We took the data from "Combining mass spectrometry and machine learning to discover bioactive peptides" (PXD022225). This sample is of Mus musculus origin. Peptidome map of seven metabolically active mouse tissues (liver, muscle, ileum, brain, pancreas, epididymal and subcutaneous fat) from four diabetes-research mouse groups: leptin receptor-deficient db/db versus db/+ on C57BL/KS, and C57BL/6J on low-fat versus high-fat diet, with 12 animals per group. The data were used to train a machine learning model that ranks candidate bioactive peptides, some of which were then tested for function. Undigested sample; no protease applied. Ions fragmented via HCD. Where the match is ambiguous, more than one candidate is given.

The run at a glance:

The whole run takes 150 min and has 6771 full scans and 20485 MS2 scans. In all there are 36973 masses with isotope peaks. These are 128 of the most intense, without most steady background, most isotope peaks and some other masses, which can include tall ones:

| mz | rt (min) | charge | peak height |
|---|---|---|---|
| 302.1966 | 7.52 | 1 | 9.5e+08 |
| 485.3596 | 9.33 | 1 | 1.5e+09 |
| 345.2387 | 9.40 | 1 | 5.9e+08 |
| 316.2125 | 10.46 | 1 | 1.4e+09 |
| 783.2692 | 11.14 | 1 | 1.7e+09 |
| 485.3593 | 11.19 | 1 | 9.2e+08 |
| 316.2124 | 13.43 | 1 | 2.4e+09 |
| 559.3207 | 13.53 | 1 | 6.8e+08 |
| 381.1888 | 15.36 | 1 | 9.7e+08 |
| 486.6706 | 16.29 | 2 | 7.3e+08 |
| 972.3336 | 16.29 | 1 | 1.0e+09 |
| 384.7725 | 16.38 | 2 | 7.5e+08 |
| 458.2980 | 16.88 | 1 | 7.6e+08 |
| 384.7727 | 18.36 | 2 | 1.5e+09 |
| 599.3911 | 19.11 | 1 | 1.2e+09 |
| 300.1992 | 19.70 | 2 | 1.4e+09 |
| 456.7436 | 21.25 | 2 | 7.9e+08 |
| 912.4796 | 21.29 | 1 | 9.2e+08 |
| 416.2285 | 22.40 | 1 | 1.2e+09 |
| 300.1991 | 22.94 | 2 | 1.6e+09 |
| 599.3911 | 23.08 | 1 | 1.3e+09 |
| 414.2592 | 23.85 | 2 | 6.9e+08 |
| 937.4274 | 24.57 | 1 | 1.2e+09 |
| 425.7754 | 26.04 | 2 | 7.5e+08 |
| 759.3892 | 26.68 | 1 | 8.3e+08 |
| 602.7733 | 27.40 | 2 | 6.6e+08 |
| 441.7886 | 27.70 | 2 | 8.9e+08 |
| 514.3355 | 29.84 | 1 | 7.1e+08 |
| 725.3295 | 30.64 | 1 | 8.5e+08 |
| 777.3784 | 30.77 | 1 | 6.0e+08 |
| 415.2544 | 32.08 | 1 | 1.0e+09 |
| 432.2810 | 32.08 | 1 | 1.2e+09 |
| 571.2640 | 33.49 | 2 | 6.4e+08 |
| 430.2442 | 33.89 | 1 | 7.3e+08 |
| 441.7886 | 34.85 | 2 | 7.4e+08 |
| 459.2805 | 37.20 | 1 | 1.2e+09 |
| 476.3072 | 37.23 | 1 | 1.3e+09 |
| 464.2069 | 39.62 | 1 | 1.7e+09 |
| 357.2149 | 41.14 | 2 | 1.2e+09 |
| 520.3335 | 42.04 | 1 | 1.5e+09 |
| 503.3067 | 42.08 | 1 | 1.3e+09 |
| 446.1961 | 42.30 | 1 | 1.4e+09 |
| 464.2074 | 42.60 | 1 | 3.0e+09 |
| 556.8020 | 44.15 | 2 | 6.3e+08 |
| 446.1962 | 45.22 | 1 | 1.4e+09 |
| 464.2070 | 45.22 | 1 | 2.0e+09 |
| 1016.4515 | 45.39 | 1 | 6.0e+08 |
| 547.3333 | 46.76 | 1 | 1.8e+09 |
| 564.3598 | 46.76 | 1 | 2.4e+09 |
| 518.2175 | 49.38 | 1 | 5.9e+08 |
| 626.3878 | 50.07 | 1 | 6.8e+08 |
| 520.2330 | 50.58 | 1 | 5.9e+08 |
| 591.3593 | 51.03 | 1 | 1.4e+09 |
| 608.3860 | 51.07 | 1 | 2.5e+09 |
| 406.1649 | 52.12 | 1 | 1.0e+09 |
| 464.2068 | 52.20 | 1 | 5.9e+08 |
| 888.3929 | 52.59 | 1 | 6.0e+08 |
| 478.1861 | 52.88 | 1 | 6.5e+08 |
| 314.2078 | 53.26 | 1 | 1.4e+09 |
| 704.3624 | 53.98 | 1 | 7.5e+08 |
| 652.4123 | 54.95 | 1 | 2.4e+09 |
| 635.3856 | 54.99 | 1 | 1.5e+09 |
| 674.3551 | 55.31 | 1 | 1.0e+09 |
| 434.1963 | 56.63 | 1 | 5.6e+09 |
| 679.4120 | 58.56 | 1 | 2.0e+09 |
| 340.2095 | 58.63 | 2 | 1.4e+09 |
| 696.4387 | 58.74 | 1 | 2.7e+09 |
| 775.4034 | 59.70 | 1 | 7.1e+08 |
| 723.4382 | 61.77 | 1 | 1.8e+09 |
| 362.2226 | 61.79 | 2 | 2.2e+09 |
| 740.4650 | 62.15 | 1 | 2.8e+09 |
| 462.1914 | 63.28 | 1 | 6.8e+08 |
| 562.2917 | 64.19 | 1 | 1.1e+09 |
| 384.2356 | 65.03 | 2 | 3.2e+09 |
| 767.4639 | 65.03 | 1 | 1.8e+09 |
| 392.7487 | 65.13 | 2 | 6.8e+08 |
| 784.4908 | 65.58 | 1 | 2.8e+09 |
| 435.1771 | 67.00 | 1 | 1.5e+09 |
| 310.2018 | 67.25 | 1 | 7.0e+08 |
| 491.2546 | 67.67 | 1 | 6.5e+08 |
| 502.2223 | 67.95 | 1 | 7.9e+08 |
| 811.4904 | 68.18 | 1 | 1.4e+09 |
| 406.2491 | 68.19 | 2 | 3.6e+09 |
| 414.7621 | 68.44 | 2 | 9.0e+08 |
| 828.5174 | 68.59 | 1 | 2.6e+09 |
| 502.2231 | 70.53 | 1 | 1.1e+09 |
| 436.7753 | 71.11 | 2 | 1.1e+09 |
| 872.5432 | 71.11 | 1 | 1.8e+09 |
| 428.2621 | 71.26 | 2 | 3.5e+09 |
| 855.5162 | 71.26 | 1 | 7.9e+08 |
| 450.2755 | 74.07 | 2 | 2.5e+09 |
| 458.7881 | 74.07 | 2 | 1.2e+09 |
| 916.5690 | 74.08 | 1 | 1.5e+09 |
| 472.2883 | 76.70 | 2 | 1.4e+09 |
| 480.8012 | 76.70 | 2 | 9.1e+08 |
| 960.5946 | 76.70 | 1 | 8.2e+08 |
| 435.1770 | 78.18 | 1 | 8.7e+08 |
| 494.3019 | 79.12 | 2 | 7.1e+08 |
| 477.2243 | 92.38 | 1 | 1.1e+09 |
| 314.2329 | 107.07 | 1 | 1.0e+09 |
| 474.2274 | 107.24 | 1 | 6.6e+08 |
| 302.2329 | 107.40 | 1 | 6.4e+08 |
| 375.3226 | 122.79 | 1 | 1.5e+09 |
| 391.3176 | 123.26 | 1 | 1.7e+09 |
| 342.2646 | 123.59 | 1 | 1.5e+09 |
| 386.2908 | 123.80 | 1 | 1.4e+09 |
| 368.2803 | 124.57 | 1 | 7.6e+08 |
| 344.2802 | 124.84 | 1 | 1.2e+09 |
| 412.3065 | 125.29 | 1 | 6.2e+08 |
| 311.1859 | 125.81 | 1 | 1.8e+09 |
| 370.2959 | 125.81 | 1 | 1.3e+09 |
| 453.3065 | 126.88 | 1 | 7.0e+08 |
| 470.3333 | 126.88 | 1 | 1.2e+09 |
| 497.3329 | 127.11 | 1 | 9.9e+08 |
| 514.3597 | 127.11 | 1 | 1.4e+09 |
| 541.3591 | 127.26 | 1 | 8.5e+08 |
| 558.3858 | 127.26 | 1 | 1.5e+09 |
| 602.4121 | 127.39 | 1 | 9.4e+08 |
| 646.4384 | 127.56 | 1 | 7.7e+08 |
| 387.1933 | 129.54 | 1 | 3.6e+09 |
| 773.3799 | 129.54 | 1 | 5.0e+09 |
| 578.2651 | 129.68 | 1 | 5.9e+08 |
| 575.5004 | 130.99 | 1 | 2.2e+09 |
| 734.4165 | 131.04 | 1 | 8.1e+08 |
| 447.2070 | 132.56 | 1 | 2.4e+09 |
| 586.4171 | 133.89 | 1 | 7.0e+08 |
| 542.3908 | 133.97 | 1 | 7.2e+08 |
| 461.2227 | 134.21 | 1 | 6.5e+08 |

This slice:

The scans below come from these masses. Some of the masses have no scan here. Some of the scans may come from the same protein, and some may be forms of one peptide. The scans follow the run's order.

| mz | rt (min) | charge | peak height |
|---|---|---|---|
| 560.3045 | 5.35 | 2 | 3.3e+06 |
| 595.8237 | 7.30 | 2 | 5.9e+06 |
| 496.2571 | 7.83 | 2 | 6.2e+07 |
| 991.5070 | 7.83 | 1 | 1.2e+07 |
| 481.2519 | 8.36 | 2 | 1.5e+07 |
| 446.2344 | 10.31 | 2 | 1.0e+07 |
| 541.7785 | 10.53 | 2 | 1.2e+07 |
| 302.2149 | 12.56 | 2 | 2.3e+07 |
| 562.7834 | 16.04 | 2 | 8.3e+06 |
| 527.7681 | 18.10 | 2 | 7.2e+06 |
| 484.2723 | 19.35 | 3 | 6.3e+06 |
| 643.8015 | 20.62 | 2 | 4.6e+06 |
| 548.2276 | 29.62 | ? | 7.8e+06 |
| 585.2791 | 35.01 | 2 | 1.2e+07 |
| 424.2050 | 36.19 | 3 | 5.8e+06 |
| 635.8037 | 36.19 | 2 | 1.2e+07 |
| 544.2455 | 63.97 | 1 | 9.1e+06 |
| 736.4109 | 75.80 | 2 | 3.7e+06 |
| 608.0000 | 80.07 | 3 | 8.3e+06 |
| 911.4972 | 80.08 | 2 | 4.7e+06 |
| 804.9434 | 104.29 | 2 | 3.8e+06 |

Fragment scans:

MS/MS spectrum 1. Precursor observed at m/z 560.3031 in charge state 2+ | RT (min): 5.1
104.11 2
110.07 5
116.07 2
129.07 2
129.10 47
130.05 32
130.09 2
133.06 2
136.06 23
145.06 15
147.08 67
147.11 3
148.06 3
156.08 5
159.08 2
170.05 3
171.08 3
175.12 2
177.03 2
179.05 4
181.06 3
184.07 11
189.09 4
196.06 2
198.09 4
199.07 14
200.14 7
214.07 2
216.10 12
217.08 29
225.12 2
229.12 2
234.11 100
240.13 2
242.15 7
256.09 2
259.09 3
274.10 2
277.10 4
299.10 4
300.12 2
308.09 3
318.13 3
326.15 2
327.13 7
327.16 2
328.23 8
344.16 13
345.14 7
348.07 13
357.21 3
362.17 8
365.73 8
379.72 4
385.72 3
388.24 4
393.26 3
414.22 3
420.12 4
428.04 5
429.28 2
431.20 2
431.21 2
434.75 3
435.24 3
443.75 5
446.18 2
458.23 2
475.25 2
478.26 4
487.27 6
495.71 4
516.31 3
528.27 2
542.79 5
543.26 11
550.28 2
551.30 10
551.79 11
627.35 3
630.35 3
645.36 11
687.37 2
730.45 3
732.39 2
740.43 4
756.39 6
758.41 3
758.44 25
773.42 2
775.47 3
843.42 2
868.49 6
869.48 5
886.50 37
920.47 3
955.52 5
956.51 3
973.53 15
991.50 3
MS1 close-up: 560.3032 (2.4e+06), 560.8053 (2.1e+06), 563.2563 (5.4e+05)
First choice: KAKTSEIQSQ
Assignment confidence: very high
Peaks accounted for: 129.07 = y1-H2O+, 130.05 = y1-NH3+, 147.08 = y1+, 171.08 = int. TS-H2O, 189.09 = int. TS, 200.14 = b2+, 216.10 = y2-H2O+, 217.08 = y2-NH3+, 234.11 = y2+, 242.15 = int. IQ, 300.12 = int. TSE-H2O, 318.13 = int. TSE, 328.23 = b3+, 344.16 = y3-H2O+, 345.14 = y3-NH3+, 362.17 = y3+, 379.72 = b7++, 429.28 = b4+, 431.21 = int. TSEI, 434.75 = b8-H2O++, 435.24 = b8-NH3++, 443.75 = b8++, 458.23 = y4-NH3+, 475.25 = y4+, 478.26 = b9-H2O++, 487.27 = b9++, 516.31 = b5+, 551.30 = precursor-H2O++, 551.79 = precursor-NH3++, 627.35 = b6-H2O+, 645.36 = b6+, 730.45 = a7+, 740.43 = b7-H2O+, 758.44 = b7+, 868.49 = b8-H2O+, 869.48 = b8-NH3+, 886.50 = b8+, 920.47 = y8+, 955.52 = b9-H2O+, 956.51 = b9-NH3+, 973.53 = b9+, 991.50 = y9+

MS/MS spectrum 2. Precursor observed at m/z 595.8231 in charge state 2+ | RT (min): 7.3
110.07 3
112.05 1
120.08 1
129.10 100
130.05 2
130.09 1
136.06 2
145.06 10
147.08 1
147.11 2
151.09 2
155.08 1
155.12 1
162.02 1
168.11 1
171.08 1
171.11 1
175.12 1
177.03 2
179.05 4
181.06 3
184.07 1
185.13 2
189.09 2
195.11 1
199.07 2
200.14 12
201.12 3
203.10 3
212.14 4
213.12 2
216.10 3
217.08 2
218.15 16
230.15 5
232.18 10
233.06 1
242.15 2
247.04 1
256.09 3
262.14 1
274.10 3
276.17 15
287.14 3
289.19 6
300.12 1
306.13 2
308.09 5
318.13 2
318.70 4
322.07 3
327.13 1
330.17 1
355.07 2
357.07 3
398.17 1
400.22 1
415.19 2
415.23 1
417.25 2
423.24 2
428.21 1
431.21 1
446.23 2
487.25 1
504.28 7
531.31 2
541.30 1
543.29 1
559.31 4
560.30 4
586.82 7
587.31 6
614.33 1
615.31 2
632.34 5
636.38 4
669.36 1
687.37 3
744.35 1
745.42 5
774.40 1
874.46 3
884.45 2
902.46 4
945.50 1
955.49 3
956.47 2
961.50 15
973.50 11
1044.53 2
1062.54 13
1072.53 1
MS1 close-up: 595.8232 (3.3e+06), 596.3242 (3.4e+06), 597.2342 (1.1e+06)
First choice: KTSEIQSQAKA
Assignment confidence: very high
Peaks accounted for: 200.14 = y2-H2O+, 201.12 = y2-NH3+, 212.14 = b2-H2O+, 213.12 = b2-NH3+, 218.15 = y2+, 230.15 = b2+, 287.14 = int. SQA, 289.19 = y3+, 300.12 = int. TSE-H2O, 318.13 = int. TSE, 330.17 = int. SEI, 400.22 = y4-NH3+, 415.19 = int. QSQA, 415.23 = int. SQAK, 417.25 = y4+, 428.21 = b4-H2O+, 431.21 = int. TSEI, 446.23 = b4+, 487.25 = b9++, 504.28 = y5+, 531.31 = a5+, 541.30 = b5-H2O+, 559.31 = b5+, 586.82 = precursor-H2O++, 587.31 = precursor-NH3++, 614.33 = y6-H2O+, 615.31 = y6-NH3+, 632.34 = y6+, 669.36 = b6-H2O+, 687.37 = b6+, 745.42 = y7+, 774.40 = b7+, 874.46 = y8+, 884.45 = b8-H2O+, 902.46 = b8+, 945.50 = a9+, 955.49 = b9-H2O+, 956.47 = b9-NH3+, 961.50 = y9+, 973.50 = b9+, 1044.53 = y10-H2O+, 1062.54 = y10+

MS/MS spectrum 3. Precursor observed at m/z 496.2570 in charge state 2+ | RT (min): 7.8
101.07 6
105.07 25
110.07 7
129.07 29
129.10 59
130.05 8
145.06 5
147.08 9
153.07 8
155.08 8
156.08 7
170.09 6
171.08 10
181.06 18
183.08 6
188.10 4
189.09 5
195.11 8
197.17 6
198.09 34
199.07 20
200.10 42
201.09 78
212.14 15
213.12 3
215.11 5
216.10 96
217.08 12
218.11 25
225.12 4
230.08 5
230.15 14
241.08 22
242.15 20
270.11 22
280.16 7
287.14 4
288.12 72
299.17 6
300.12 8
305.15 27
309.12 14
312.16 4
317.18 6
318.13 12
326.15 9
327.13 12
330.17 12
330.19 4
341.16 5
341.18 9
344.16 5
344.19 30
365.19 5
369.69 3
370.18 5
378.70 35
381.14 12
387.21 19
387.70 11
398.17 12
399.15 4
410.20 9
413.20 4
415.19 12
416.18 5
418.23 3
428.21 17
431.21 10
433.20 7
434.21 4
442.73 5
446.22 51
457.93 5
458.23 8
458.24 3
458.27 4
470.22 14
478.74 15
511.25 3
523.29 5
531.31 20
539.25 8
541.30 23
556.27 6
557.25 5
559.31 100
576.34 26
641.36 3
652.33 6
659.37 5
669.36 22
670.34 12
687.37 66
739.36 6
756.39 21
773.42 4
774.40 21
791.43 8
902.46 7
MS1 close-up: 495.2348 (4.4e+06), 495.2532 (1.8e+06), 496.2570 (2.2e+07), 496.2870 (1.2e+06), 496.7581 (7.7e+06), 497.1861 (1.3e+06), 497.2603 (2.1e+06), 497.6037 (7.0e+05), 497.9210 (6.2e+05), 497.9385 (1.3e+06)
Against scan 2, the neutral mass is about 199.13 Da lighter. Recurring here: scan 2's b2+, b4+, b5+, b6+, b7+ and b8+. Moved by the same mass: that scan's y4+ to 218.11 (y2+ here), y5+ to 305.15 (y3+ here), y6+ to 433.20 (y4+ here).
First choice: KTSEIQSQA
Assignment confidence: very high
Peaks accounted for: 101.07 = imm. Q, 171.08 = int. TS-H2O, 188.10 = int. QS-CO, 189.09 = int. TS, 198.09 = int. QS-H2O, 199.07 = int. SE-H2O, 200.10 = y2-H2O+, 201.09 = y2-NH3+, 212.14 = b2-H2O+, 213.12 = b2-NH3+, 216.10 = int. QS, 217.08 = int. SE, 218.11 = y2+, 230.15 = b2+, 242.15 = int. IQ, 280.16 = b5++, 287.14 = y3-H2O+, 288.12 = y3-NH3+, 299.17 = b3-H2O+, 300.12 = int. TSE-H2O, 305.15 = y3+, 312.16 = int. SEI-H2O, 317.18 = b3+, 318.13 = int. TSE, 326.15 = int. QSQ-H2O, 330.17 = int. SEI, 344.16 = int. QSQ, 344.19 = b6++, 378.70 = b7-H2O++, 387.70 = b7++, 415.19 = y4-H2O+, 416.18 = y4-NH3+, 418.23 = a4+, 428.21 = b4-H2O+, 431.21 = int. TSEI, 433.20 = y4+, 442.73 = b8-H2O++, 446.22 = b4+, 458.23 = int. SEIQ, 531.31 = a5+, 541.30 = b5-H2O+, 559.31 = b5+, 659.37 = a6+, 669.36 = b6-H2O+, 670.34 = b6-NH3+, 687.37 = b6+, 756.39 = b7-H2O+, 774.40 = b7+, 902.46 = b8+

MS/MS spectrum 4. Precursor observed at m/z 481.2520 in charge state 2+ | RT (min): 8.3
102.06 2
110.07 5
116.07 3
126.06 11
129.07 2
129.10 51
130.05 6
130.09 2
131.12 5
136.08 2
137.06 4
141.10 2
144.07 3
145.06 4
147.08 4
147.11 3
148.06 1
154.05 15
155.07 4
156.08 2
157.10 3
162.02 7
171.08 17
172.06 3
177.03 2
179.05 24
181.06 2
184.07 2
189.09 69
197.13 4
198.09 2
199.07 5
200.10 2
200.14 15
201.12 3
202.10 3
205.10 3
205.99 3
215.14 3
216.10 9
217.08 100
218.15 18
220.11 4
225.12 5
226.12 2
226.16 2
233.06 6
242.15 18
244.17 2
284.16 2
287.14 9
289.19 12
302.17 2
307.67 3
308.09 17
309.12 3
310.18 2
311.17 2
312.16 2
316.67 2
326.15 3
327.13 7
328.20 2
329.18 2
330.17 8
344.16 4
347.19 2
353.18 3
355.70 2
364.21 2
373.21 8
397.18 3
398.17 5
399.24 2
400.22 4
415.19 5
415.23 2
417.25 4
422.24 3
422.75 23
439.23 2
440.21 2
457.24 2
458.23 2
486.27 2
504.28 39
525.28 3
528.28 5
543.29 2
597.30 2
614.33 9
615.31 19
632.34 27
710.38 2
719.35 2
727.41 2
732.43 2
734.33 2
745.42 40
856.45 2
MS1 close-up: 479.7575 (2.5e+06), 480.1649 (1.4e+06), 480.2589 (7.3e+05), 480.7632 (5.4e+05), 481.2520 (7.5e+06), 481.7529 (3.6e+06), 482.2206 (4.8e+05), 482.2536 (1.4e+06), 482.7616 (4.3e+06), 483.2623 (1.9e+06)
Compared with scan 2, this peptide measures about 229.14 Da lighter. Recurring here: scan 2's y2+, y3+, y4+, y5+, y6+ and y7+. Shifted by that mass: scan 2's b4+ to 217.08 (b2+ here), b5+ to 330.17 (b3+ here), b6+ to 458.23 (b4+ here).
First choice: SEIQSQAKA
Assignment confidence: very high
Peaks accounted for: 102.06 = imm. E, 189.09 = a2+, 198.09 = int. QS-H2O, 199.07 = b2-H2O+, 200.10 = int. QA, 200.14 = y2-H2O+, 201.12 = y2-NH3+, 216.10 = int. QS, 217.08 = b2+, 218.15 = y2+, 242.15 = int. IQ, 287.14 = int. SQA, 289.19 = y3+, 302.17 = a3+, 307.67 = y6-H2O++, 311.17 = int. IQS-H2O, 312.16 = b3-H2O+, 316.67 = y6++, 326.15 = int. QSQ-H2O, 328.20 = int. QAK, 329.18 = int. IQS, 330.17 = b3+, 344.16 = int. QSQ, 364.21 = y7-H2O++, 373.21 = y7++, 399.24 = y4-H2O+, 400.22 = y4-NH3+, 415.19 = int. QSQA, 415.23 = int. SQAK, 417.25 = y4+, 440.21 = b4-H2O+, 457.24 = int. IQSQ, 458.23 = b4+, 486.27 = y5-H2O+, 504.28 = y5+, 614.33 = y6-H2O+, 615.31 = y6-NH3+, 632.34 = y6+, 727.41 = y7-H2O+, 745.42 = y7+, 856.45 = y8-H2O+

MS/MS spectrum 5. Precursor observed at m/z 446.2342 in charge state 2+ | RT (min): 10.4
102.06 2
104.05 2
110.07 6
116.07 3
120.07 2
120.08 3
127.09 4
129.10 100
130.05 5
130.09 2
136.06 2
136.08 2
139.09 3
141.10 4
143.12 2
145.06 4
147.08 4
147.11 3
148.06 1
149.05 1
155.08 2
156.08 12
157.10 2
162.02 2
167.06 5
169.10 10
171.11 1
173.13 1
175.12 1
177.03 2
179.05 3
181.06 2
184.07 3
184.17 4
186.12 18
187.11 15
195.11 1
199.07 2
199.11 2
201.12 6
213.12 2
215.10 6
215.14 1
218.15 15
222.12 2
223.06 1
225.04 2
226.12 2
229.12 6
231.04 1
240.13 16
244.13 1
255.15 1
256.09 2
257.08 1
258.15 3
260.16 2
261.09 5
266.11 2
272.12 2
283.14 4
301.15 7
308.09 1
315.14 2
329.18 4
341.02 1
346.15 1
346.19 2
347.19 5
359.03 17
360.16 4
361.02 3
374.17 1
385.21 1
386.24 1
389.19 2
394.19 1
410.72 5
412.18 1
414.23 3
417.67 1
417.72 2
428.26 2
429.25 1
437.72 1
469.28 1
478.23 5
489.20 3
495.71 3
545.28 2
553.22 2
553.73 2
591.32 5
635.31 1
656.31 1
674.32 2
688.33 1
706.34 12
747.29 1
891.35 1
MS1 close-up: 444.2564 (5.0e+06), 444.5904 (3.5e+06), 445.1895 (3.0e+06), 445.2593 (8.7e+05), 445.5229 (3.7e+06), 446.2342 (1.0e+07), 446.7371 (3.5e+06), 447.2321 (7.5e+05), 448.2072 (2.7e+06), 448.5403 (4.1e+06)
First choice: GKDLMEKA
Assignment confidence: very high
Peaks accounted for: 102.06 = imm. E, 104.05 = imm. M, 169.10 = b2-NH3+, 186.12 = b2+, 199.11 = b4-NH3++, 201.12 = y2-NH3+, 218.15 = y2+, 283.14 = b3-H2O+, 301.15 = b3+, 329.18 = y3-H2O+, 347.19 = y3+, 360.16 = int. DLM, 374.17 = int. LME, 386.24 = a4+, 389.19 = int. MEK, 414.23 = b4+, 417.72 = y7++, 437.72 = precursor-NH3++, 478.23 = y4+, 489.20 = int. DLME, 545.28 = b5+, 591.32 = y5+, 656.31 = b6-H2O+, 674.32 = b6+, 688.33 = y6-H2O+, 706.34 = y6+

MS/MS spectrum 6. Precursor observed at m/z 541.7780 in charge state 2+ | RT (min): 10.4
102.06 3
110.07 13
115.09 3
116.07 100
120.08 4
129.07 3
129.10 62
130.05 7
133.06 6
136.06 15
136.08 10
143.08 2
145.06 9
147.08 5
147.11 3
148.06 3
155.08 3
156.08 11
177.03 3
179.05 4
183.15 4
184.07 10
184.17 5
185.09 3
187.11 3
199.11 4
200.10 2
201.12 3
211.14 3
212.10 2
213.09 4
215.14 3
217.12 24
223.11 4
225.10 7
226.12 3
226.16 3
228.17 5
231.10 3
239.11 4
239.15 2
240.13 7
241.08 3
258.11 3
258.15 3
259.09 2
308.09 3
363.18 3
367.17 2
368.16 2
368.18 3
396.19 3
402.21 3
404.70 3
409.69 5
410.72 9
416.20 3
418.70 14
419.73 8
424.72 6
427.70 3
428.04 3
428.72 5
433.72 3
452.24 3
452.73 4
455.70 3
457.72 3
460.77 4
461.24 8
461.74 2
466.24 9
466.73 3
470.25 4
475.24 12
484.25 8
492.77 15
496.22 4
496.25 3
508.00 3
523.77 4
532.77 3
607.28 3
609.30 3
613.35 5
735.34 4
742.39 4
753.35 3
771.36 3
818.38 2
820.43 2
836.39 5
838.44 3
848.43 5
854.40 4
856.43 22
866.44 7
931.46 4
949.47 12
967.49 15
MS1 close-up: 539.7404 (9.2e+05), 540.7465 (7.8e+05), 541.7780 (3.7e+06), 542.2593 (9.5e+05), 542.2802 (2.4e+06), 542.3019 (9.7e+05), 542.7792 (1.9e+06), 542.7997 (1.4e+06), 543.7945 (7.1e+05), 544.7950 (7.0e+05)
First choice: EKTHEQLTP
Assignment confidence: high
Peaks accounted for: 102.06 = a1+, 110.07 = imm. H, 116.07 = y1+, 199.11 = y2-H2O+, 217.12 = y2+, 240.13 = b2-H2O+, 258.15 = b2+, 368.16 = int. THE, 368.18 = b6-H2O++, 424.72 = b7-H2O++, 433.72 = b7++, 475.24 = b8-H2O++, 484.25 = b8++, 496.22 = int. THEQ, 496.25 = b4+, 532.77 = precursor-H2O++, 607.28 = b5-H2O+, 735.34 = b6-H2O+, 753.35 = b6+, 838.44 = a7+, 848.43 = b7-H2O+, 866.44 = b7+, 949.47 = b8-H2O+, 967.49 = b8+

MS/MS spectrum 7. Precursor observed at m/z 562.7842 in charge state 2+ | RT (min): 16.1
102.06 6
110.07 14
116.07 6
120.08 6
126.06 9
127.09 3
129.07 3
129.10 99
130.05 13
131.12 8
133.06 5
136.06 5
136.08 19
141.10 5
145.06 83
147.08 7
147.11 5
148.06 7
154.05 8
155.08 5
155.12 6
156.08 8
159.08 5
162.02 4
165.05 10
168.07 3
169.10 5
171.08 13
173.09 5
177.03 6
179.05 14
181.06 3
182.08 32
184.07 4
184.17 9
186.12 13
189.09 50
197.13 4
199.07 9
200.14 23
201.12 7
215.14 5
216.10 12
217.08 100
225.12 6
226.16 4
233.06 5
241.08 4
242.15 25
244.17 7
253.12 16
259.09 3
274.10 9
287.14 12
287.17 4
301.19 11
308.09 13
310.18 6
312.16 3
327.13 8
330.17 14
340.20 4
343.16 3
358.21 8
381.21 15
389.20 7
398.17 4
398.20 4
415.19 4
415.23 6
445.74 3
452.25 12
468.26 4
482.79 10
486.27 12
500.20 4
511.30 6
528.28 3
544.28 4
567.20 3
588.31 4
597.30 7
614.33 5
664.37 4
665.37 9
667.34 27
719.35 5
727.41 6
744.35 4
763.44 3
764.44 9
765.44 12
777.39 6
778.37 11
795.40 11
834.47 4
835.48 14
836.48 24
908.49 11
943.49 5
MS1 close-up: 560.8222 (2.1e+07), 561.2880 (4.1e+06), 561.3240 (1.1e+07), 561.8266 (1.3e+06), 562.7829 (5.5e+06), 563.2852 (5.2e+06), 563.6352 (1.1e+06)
Compared with scan 4, this peptide measures about 163.06 Da heavier. The peaks in common include that scan's b2+ and b3+. Shifted by that mass, divided by the ion's charge: scan 4's y2+ to 381.21 (y3+ here), y3+ to 452.25 (y4+ here), y5+ to 667.34 (y6+ here), y6+ to 795.40 (y7+ here), y6++ to 398.20 (y7++ here).
First choice: SEIQSQAKAY
Assignment confidence: very high
Peaks accounted for: 102.06 = imm. E, 136.08 = imm. Y, 182.08 = y1+, 189.09 = a2+, 199.07 = b2-H2O+, 217.08 = b2+, 253.12 = y2+, 287.14 = int. SQA, 312.16 = b3-H2O+, 330.17 = b3+, 381.21 = y3+, 389.20 = y7-H2O++, 398.20 = y7++, 415.19 = int. QSQA, 415.23 = int. SQAK, 445.74 = y8-H2O++, 452.25 = y4+, 667.34 = y6+, 744.35 = b7+, 777.39 = y7-H2O+, 778.37 = y7-NH3+, 795.40 = y7+, 908.49 = y8+, 943.49 = b9+

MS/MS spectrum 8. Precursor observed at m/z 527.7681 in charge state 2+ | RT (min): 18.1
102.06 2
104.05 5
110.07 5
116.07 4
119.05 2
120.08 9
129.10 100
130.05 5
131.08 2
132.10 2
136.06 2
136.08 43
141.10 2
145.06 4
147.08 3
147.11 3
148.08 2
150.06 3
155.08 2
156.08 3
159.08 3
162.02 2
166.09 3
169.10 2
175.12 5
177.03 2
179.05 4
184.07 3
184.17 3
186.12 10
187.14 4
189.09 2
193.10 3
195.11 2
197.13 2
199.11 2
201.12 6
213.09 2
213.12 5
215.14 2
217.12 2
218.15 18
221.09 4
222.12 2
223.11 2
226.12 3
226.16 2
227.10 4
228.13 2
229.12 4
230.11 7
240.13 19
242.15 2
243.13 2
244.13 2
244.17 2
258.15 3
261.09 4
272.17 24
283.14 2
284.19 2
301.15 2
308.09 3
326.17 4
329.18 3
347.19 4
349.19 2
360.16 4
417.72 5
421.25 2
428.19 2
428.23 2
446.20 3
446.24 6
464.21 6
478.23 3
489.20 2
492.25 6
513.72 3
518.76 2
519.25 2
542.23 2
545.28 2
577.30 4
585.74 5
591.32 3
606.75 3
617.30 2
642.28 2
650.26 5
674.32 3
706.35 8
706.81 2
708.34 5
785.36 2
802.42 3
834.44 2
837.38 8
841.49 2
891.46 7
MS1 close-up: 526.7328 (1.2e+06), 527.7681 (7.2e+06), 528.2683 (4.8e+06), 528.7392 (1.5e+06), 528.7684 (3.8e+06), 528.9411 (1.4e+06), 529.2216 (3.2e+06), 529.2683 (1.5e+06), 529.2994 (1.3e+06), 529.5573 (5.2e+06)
Relative to scan 5, the neutral mass is about 163.07 Da heavier. Shared peaks include scan 5's y2+, y3+, y4+, y5+, y6+ and y7++. Moved by the same mass: that scan's b2+ to 349.19 (b3+ here), b3+ to 464.21 (b4+ here), b4+ to 577.30 (b5+ here), b5+ to 708.34 (b6+ here), b6+ to 837.38 (b7+ here).
First choice: YGKDLMEKA
Assignment confidence: very high
Peaks accounted for: 102.06 = imm. E, 104.05 = imm. M, 136.08 = imm. Y, 193.10 = a2+, 201.12 = y2-NH3+, 218.15 = y2+, 221.09 = b2+, 301.15 = int. GKD, 329.18 = y3-H2O+, 347.19 = y3+, 349.19 = b3+, 360.16 = int. DLM, 417.72 = y7++, 446.20 = b4-H2O+, 446.24 = y8++, 464.21 = b4+, 478.23 = y4+, 489.20 = int. DLME, 518.76 = precursor-H2O++, 519.25 = precursor-NH3++, 577.30 = b5+, 591.32 = y5+, 706.35 = y6+, 708.34 = b6+, 834.44 = y7+, 837.38 = b7+, 891.46 = y8+

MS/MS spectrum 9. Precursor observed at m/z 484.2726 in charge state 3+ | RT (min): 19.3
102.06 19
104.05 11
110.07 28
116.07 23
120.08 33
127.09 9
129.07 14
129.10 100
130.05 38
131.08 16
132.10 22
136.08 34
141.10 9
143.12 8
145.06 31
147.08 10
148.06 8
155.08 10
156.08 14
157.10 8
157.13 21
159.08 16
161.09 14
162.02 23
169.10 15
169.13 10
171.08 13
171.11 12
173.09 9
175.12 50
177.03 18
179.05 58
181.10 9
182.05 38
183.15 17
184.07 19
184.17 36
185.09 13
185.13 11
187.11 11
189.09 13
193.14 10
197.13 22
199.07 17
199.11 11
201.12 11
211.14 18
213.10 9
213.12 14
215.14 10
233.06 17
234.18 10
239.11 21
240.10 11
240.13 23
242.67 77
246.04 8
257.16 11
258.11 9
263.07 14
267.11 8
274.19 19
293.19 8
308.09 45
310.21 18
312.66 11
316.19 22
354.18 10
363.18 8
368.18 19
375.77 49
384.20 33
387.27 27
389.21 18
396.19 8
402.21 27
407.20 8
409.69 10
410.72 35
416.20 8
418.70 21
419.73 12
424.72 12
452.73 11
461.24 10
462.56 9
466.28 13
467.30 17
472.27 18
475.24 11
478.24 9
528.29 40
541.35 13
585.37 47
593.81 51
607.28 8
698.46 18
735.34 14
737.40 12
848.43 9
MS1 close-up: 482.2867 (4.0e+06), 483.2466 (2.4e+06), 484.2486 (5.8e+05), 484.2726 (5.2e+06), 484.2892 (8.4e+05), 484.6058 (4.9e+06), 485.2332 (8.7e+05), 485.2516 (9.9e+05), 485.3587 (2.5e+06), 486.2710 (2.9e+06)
First choice: EKTHEQLTPLVR
Assignment confidence: very high
Peaks accounted for: 102.06 = a1+, 110.07 = imm. H, 175.12 = y1+, 240.13 = b2-H2O+, 242.67 = y4++, 257.16 = y2-NH3+, 274.19 = y2+, 293.19 = y5++, 310.21 = int. PLV, 368.18 = b6-H2O++, 387.27 = y3+, 424.72 = b7-H2O++, 467.30 = y4-NH3+, 475.24 = b8-H2O++, 478.24 = b4-H2O+, 585.37 = y5+, 607.28 = b5-H2O+, 698.46 = y6+, 735.34 = b6-H2O+, 848.43 = b7-H2O+

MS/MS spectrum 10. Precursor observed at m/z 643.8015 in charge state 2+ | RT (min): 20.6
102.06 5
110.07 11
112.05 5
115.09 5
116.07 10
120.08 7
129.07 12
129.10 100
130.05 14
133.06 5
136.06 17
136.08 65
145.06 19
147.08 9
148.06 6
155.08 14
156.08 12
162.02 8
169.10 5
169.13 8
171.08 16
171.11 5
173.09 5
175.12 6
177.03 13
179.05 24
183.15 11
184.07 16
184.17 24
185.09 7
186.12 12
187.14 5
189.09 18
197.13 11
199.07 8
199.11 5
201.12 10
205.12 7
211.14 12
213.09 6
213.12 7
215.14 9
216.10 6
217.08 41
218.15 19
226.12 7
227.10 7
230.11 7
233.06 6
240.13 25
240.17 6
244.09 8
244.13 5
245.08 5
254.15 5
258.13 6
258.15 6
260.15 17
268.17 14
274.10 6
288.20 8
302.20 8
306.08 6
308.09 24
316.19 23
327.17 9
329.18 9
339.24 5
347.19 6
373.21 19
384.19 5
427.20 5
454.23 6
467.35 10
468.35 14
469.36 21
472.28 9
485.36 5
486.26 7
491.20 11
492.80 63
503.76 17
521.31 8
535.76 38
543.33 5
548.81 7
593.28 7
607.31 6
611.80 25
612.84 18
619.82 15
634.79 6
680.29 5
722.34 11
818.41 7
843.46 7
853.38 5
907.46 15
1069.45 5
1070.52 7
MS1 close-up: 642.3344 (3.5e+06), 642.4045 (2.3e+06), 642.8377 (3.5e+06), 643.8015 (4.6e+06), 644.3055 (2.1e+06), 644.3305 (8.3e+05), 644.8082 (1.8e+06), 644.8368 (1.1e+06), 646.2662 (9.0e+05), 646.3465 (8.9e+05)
Against scan 8, this peptide measures about 232.07 Da heavier. The peaks in common include that scan's y2+ and y3+. Moved by the same mass: that scan's b7+ to 1069.45 (b9+ here).
First choice: TDYGKDLM[Oxidation]EKA
Assignment confidence: very high
Peaks accounted for: 102.06 = imm. E, 136.08 = imm. Y, 189.09 = a2+, 199.07 = b2-H2O+, 201.12 = y2-NH3+, 217.08 = b2+, 218.15 = y2+, 329.18 = y3-H2O+, 347.19 = y3+, 454.23 = y8++, 503.76 = y9-CH4SO++, 535.76 = y9++, 593.28 = y10++, 607.31 = y5+, 611.80 = precursor-CH4SO++, 634.79 = precursor-H2O++, 680.29 = b6+, 722.34 = y6+, 843.46 = y8-CH4SO+, 907.46 = y8+, 1069.45 = b9+, 1070.52 = y9+

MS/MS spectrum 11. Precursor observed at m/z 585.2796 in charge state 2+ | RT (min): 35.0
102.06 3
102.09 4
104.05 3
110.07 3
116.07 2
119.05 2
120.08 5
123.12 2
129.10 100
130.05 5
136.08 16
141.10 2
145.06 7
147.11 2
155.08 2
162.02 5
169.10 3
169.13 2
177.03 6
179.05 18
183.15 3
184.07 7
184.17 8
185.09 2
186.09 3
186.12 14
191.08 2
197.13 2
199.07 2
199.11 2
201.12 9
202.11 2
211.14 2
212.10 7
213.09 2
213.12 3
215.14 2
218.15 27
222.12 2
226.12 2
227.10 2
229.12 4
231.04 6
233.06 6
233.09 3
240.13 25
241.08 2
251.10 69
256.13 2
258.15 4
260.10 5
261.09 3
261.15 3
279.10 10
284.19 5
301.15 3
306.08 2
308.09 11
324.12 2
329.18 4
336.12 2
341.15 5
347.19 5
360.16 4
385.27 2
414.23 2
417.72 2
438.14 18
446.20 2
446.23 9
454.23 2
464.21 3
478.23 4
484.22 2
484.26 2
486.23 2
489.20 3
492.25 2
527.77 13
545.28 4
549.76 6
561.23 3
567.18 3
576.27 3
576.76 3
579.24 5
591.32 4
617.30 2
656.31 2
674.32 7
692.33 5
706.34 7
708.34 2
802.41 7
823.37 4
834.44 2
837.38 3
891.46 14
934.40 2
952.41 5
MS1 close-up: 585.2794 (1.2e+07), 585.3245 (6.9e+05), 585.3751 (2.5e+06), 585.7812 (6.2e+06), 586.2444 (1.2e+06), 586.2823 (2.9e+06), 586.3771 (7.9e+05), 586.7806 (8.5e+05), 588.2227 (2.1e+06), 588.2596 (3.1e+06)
Compared with scan 8, the neutral mass is about 115.02 Da heavier. The peaks in common include that scan's y3+, y4+, y5+, y6+, y7+, y7++, y8+ and y8++. Moved by the same mass: scan 8's b2+ to 336.12 (b3+ here), b3+ to 464.21 (b4+ here), b4+ to 579.24 (b5+ here), b5+ to 692.33 (b6+ here), b6+ to 823.37 (b7+ here).
First choice: DYGKDLMEKA
Assignment confidence: very high
Peaks accounted for: 102.06 = imm. E, 104.05 = imm. M, 136.08 = imm. Y, 201.12 = y2-NH3+, 218.15 = y2+, 251.10 = a2+, 279.10 = b2+, 301.15 = int. GKD, 329.18 = y3-H2O+, 336.12 = b3+, 347.19 = y3+, 360.16 = int. DLM, 414.23 = int. GKDL, 417.72 = y7++, 446.20 = b4-H2O+, 446.23 = y8++, 464.21 = b4+, 478.23 = y4+, 489.20 = int. DLME, 527.77 = y9++, 561.23 = b5-H2O+, 576.27 = precursor-H2O++, 576.76 = precursor-NH3++, 579.24 = b5+, 591.32 = y5+, 674.32 = b6-H2O+, 692.33 = b6+, 706.34 = y6+, 823.37 = b7+, 834.44 = y7+, 891.46 = y8+, 934.40 = b8-H2O+, 952.41 = b8+

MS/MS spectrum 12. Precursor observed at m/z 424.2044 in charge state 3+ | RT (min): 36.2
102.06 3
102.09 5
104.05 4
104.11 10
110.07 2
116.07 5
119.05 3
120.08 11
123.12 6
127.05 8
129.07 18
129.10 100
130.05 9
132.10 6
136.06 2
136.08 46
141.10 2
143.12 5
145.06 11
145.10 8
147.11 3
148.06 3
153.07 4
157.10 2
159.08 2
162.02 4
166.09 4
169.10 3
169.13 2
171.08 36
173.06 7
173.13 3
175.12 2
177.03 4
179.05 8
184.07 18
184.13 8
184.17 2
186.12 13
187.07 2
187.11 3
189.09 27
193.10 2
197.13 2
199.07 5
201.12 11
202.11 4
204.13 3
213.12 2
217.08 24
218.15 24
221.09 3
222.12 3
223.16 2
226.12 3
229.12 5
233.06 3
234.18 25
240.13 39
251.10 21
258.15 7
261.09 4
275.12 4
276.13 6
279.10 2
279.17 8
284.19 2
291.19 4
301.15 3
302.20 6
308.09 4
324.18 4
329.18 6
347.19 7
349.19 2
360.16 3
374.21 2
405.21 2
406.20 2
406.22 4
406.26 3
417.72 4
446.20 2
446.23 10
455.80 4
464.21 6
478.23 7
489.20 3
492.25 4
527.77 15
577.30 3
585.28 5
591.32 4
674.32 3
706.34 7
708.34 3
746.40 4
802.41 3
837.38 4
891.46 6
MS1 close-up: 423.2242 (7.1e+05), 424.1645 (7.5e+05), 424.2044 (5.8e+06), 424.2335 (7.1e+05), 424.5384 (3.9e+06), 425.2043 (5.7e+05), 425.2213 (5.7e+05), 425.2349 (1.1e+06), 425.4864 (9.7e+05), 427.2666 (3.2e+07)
Compared with scan 10, this peptide measures about 16.00 Da lighter. Recurring here: scan 10's b2+, y2+ and y3+. Moved by the same mass, divided by the ion's charge: that scan's y5+ to 591.32, y6+ to 706.34, y8+ to 891.46, y8++ to 446.23, y9++ to 527.77.
First choice: TDYGKDLMEKA
Assignment confidence: very high
Peaks accounted for: 102.06 = imm. E, 104.05 = imm. M, 136.08 = imm. Y, 189.09 = a2+, 199.07 = b2-H2O+, 201.12 = y2-NH3+, 217.08 = b2+, 218.15 = y2+, 301.15 = int. GKD, 329.18 = y3-H2O+, 347.19 = y3+, 349.19 = int. YGK, 360.16 = int. DLM, 417.72 = y7++, 446.23 = y8++, 464.21 = int. DYGK, 478.23 = y4+, 489.20 = int. DLME, 527.77 = y9++, 585.28 = y10++, 591.32 = y5+, 706.34 = y6+, 891.46 = y8+

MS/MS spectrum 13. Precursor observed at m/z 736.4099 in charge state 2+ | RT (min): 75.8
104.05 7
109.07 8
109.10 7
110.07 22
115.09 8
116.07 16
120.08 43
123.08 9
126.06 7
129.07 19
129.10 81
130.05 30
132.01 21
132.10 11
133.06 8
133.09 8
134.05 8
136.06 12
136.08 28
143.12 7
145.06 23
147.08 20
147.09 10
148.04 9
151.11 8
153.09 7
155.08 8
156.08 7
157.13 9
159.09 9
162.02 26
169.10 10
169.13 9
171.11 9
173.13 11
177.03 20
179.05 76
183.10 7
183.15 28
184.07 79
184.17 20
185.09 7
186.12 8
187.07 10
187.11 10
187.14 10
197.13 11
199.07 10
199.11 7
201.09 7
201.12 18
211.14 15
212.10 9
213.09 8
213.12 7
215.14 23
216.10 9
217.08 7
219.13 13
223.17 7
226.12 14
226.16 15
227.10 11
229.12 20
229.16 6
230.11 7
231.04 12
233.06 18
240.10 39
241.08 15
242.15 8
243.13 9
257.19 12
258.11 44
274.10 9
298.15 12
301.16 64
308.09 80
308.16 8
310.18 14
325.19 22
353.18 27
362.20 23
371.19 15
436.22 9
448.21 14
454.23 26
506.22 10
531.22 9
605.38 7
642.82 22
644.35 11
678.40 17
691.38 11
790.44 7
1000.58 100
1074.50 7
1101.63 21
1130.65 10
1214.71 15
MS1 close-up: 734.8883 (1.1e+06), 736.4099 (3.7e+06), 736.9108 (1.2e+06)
First choice: EQLTPLVRSAGTSL
Assignment confidence: very high
Peaks accounted for: 132.10 = y1+, 201.12 = y2-H2O+, 216.10 = int. SAG, 219.13 = y2+, 230.11 = a2+, 240.10 = b2-H2O+, 241.08 = b2-NH3+, 258.11 = b2+, 353.18 = b3-H2O+, 371.19 = b3+, 454.23 = b4-H2O+, 691.38 = y7+, 790.44 = y8+, 1000.58 = y10+, 1101.63 = y11+, 1214.71 = y12+

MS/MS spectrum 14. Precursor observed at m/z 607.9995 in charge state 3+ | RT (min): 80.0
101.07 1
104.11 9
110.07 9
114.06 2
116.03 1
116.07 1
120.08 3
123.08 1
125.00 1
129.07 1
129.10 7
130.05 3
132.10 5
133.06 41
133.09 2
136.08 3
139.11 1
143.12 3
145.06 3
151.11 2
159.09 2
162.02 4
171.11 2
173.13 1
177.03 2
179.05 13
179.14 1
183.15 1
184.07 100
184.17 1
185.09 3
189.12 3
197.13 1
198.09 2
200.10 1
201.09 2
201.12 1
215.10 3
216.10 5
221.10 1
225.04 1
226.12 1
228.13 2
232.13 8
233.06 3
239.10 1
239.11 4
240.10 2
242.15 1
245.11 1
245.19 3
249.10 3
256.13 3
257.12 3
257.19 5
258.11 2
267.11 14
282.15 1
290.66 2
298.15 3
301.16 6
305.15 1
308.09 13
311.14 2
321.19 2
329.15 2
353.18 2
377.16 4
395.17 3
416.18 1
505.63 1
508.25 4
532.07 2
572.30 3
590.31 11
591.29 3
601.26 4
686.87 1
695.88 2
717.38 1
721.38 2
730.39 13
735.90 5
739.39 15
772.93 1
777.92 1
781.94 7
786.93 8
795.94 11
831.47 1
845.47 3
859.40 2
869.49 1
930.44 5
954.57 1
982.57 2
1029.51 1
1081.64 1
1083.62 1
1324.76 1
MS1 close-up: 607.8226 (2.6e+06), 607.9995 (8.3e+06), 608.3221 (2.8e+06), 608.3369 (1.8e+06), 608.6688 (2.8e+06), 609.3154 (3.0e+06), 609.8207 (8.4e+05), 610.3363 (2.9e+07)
First choice: HEQLTPLVRSAGTSLVN
Assignment confidence: very high
Peaks accounted for: 101.07 = imm. Q, 110.07 = imm. H, 116.03 = y1-NH3+, 133.06 = y1+, 198.09 = b3++, 215.10 = y2-NH3+, 216.10 = int. SAG, 232.13 = y2+, 239.11 = a2+, 249.10 = b2-H2O+, 267.11 = b2+, 305.15 = b5++, 377.16 = b3-H2O+, 395.17 = b3+, 508.25 = b4+, 572.30 = y6-H2O+, 590.31 = y6+, 591.29 = b5-H2O+, 686.87 = b13-H2O++, 695.88 = b13++, 730.39 = b14-H2O++, 739.39 = b14++, 786.93 = b15-H2O++, 795.94 = b15++, 845.47 = b16++

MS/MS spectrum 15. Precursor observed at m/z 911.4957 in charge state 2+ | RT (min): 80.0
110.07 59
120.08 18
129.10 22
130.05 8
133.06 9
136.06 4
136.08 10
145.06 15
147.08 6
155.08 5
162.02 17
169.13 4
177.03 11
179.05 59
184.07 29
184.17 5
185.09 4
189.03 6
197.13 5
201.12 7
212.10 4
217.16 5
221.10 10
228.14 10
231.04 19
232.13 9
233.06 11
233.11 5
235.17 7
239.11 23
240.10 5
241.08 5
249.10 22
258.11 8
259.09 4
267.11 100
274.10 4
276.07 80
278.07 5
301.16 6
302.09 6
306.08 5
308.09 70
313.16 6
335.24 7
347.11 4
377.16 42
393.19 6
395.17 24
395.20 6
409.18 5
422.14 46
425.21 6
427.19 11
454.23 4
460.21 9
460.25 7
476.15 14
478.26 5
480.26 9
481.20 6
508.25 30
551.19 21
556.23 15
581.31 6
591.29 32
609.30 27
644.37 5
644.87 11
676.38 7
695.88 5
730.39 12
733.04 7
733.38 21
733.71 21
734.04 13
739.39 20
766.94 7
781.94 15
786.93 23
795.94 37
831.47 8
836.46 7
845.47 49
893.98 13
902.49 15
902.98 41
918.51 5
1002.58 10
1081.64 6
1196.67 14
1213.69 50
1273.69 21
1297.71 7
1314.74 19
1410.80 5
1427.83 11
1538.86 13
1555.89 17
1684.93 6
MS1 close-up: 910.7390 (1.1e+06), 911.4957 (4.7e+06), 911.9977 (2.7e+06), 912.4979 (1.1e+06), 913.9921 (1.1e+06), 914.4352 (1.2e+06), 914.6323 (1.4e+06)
Same neutral mass as scan 14, in a different charge state and at about the same time. The peaks in common include that scan's b3+, b4+, b13++, b14++, b15++, b16++, y1+ and y2+.
First choice: HEQLTPLVRSAGTSLVN
Assignment confidence: very high
Peaks accounted for: 110.07 = imm. H, 133.06 = y1+, 201.12 = int. SL, 232.13 = y2+, 239.11 = a2+, 240.10 = int. EQ-H2O, 249.10 = b2-H2O+, 258.11 = int. EQ, 267.11 = b2+, 377.16 = b3-H2O+, 395.17 = b3+, 480.26 = a4+, 508.25 = b4+, 581.31 = a5+, 591.29 = b5-H2O+, 609.30 = b5+, 695.88 = b13++, 730.39 = b14-H2O++, 739.39 = b14++, 786.93 = b15-H2O++, 795.94 = b15++, 836.46 = b16-H2O++, 845.47 = b16++, 902.49 = precursor-H2O++, 902.98 = precursor-NH3++, 918.51 = b8+, 1196.67 = y12-NH3+, 1213.69 = y12+, 1297.71 = y13-NH3+, 1314.74 = y13+, 1410.80 = y14-NH3+, 1427.83 = y14+, 1538.86 = y15-NH3+, 1555.89 = y15+, 1684.93 = y16+

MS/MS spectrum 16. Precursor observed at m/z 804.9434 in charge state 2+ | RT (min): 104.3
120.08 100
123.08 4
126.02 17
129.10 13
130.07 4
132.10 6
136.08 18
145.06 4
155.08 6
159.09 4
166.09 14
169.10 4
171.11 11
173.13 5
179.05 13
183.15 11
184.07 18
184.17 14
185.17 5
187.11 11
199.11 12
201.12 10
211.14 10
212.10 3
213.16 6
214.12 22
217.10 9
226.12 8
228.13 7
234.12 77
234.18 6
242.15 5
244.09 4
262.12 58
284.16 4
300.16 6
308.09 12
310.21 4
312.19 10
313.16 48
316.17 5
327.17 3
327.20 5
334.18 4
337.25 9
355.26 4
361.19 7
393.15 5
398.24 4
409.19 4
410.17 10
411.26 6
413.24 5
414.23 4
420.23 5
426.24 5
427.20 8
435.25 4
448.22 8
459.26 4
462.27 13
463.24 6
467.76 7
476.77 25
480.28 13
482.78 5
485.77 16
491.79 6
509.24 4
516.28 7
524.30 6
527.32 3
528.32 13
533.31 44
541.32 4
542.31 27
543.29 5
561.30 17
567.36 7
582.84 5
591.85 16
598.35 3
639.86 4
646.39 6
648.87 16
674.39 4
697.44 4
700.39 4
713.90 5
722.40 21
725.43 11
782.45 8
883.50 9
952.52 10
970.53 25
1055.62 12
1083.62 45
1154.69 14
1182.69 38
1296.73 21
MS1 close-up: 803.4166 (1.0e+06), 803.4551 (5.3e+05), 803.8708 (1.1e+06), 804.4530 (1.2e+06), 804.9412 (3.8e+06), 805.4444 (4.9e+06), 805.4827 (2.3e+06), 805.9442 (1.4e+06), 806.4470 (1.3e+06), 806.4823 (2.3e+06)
First choice: TPLVRSAGTSLVNFF
Assignment confidence: very high
Peaks accounted for: 120.08 = imm. F, 166.09 = y1+, 171.11 = a2+, 173.13 = int. SL-CO, 183.15 = int. PL-CO, 185.17 = int. LV-CO, 199.11 = b2+, 201.12 = int. SL, 211.14 = int. PL, 213.16 = int. LV, 214.12 = int. VN, 234.12 = int. NF-CO, 262.12 = int. NF, 310.21 = int. PLV, 312.19 = b3+, 313.16 = y2+, 327.20 = int. LVN, 361.19 = int. VNF, 409.19 = y3-H2O+, 410.17 = y3-NH3+, 411.26 = b4+, 414.23 = int. SLVN, 427.20 = y3+, 476.77 = b10-H2O++, 485.77 = b10++, 509.24 = y4-NH3+, 533.31 = b11-H2O++, 542.31 = b11++, 567.36 = b5+, 582.84 = b12-H2O++, 591.85 = b12++, 639.86 = b13-H2O++, 648.87 = b13++, 697.44 = a7+, 713.90 = b14-NH3++, 722.40 = b14++, 725.43 = b7+, 782.45 = b8+, 883.50 = b9+, 952.52 = b10-H2O+, 970.53 = b10+, 1055.62 = a11+, 1083.62 = b11+, 1154.69 = a12+, 1182.69 = b12+, 1296.73 = b13+

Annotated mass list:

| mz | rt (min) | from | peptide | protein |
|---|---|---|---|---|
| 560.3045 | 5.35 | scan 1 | KAKTSEIQSQ | Apoa2 |
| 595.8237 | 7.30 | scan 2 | KTSEIQSQAKA | Apoa2 |
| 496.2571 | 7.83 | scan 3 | KTSEIQSQA | Apoa2 |
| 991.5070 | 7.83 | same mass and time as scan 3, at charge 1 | KTSEIQSQA | Apoa2 |
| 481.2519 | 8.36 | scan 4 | SEIQSQAKA | Apoa2 |
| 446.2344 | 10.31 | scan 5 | GKDLMEKA | Apoa2 |
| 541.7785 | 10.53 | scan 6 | EKTHEQLTP | Apoa2 |
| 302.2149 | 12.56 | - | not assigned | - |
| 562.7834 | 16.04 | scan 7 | SEIQSQAKAY | Apoa2 |
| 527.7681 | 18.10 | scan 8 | YGKDLMEKA | Apoa2 |
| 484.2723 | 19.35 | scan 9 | EKTHEQLTPLVR | Apoa2 |
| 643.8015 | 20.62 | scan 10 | TDYGKDLM[Oxidation]EKA | Apoa2 |
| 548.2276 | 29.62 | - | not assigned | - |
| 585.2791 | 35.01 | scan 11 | DYGKDLMEKA | Apoa2 |
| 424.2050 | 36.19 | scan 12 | TDYGKDLMEKA | Apoa2 |
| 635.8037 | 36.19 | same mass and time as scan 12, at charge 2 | TDYGKDLMEKA | Apoa2 |
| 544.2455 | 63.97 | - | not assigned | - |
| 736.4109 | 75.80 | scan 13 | EQLTPLVRSAGTSL | Apoa2 |
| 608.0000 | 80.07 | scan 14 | HEQLTPLVRSAGTSLVN | Apoa2 |
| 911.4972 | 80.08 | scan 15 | HEQLTPLVRSAGTSLVN | Apoa2 |
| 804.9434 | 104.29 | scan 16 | TPLVRSAGTSLVNFF | Apoa2 |

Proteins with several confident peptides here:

- Scans 1, 2, 3, 4, 5, 6, 7, 8, 9, 10, 11, 12, 13, 14, 15 and 16: 14 peptides of Apolipoprotein A-II (Apoa2, P09813). These scans cover residues 42-64 and 66-87 of its 102 residues.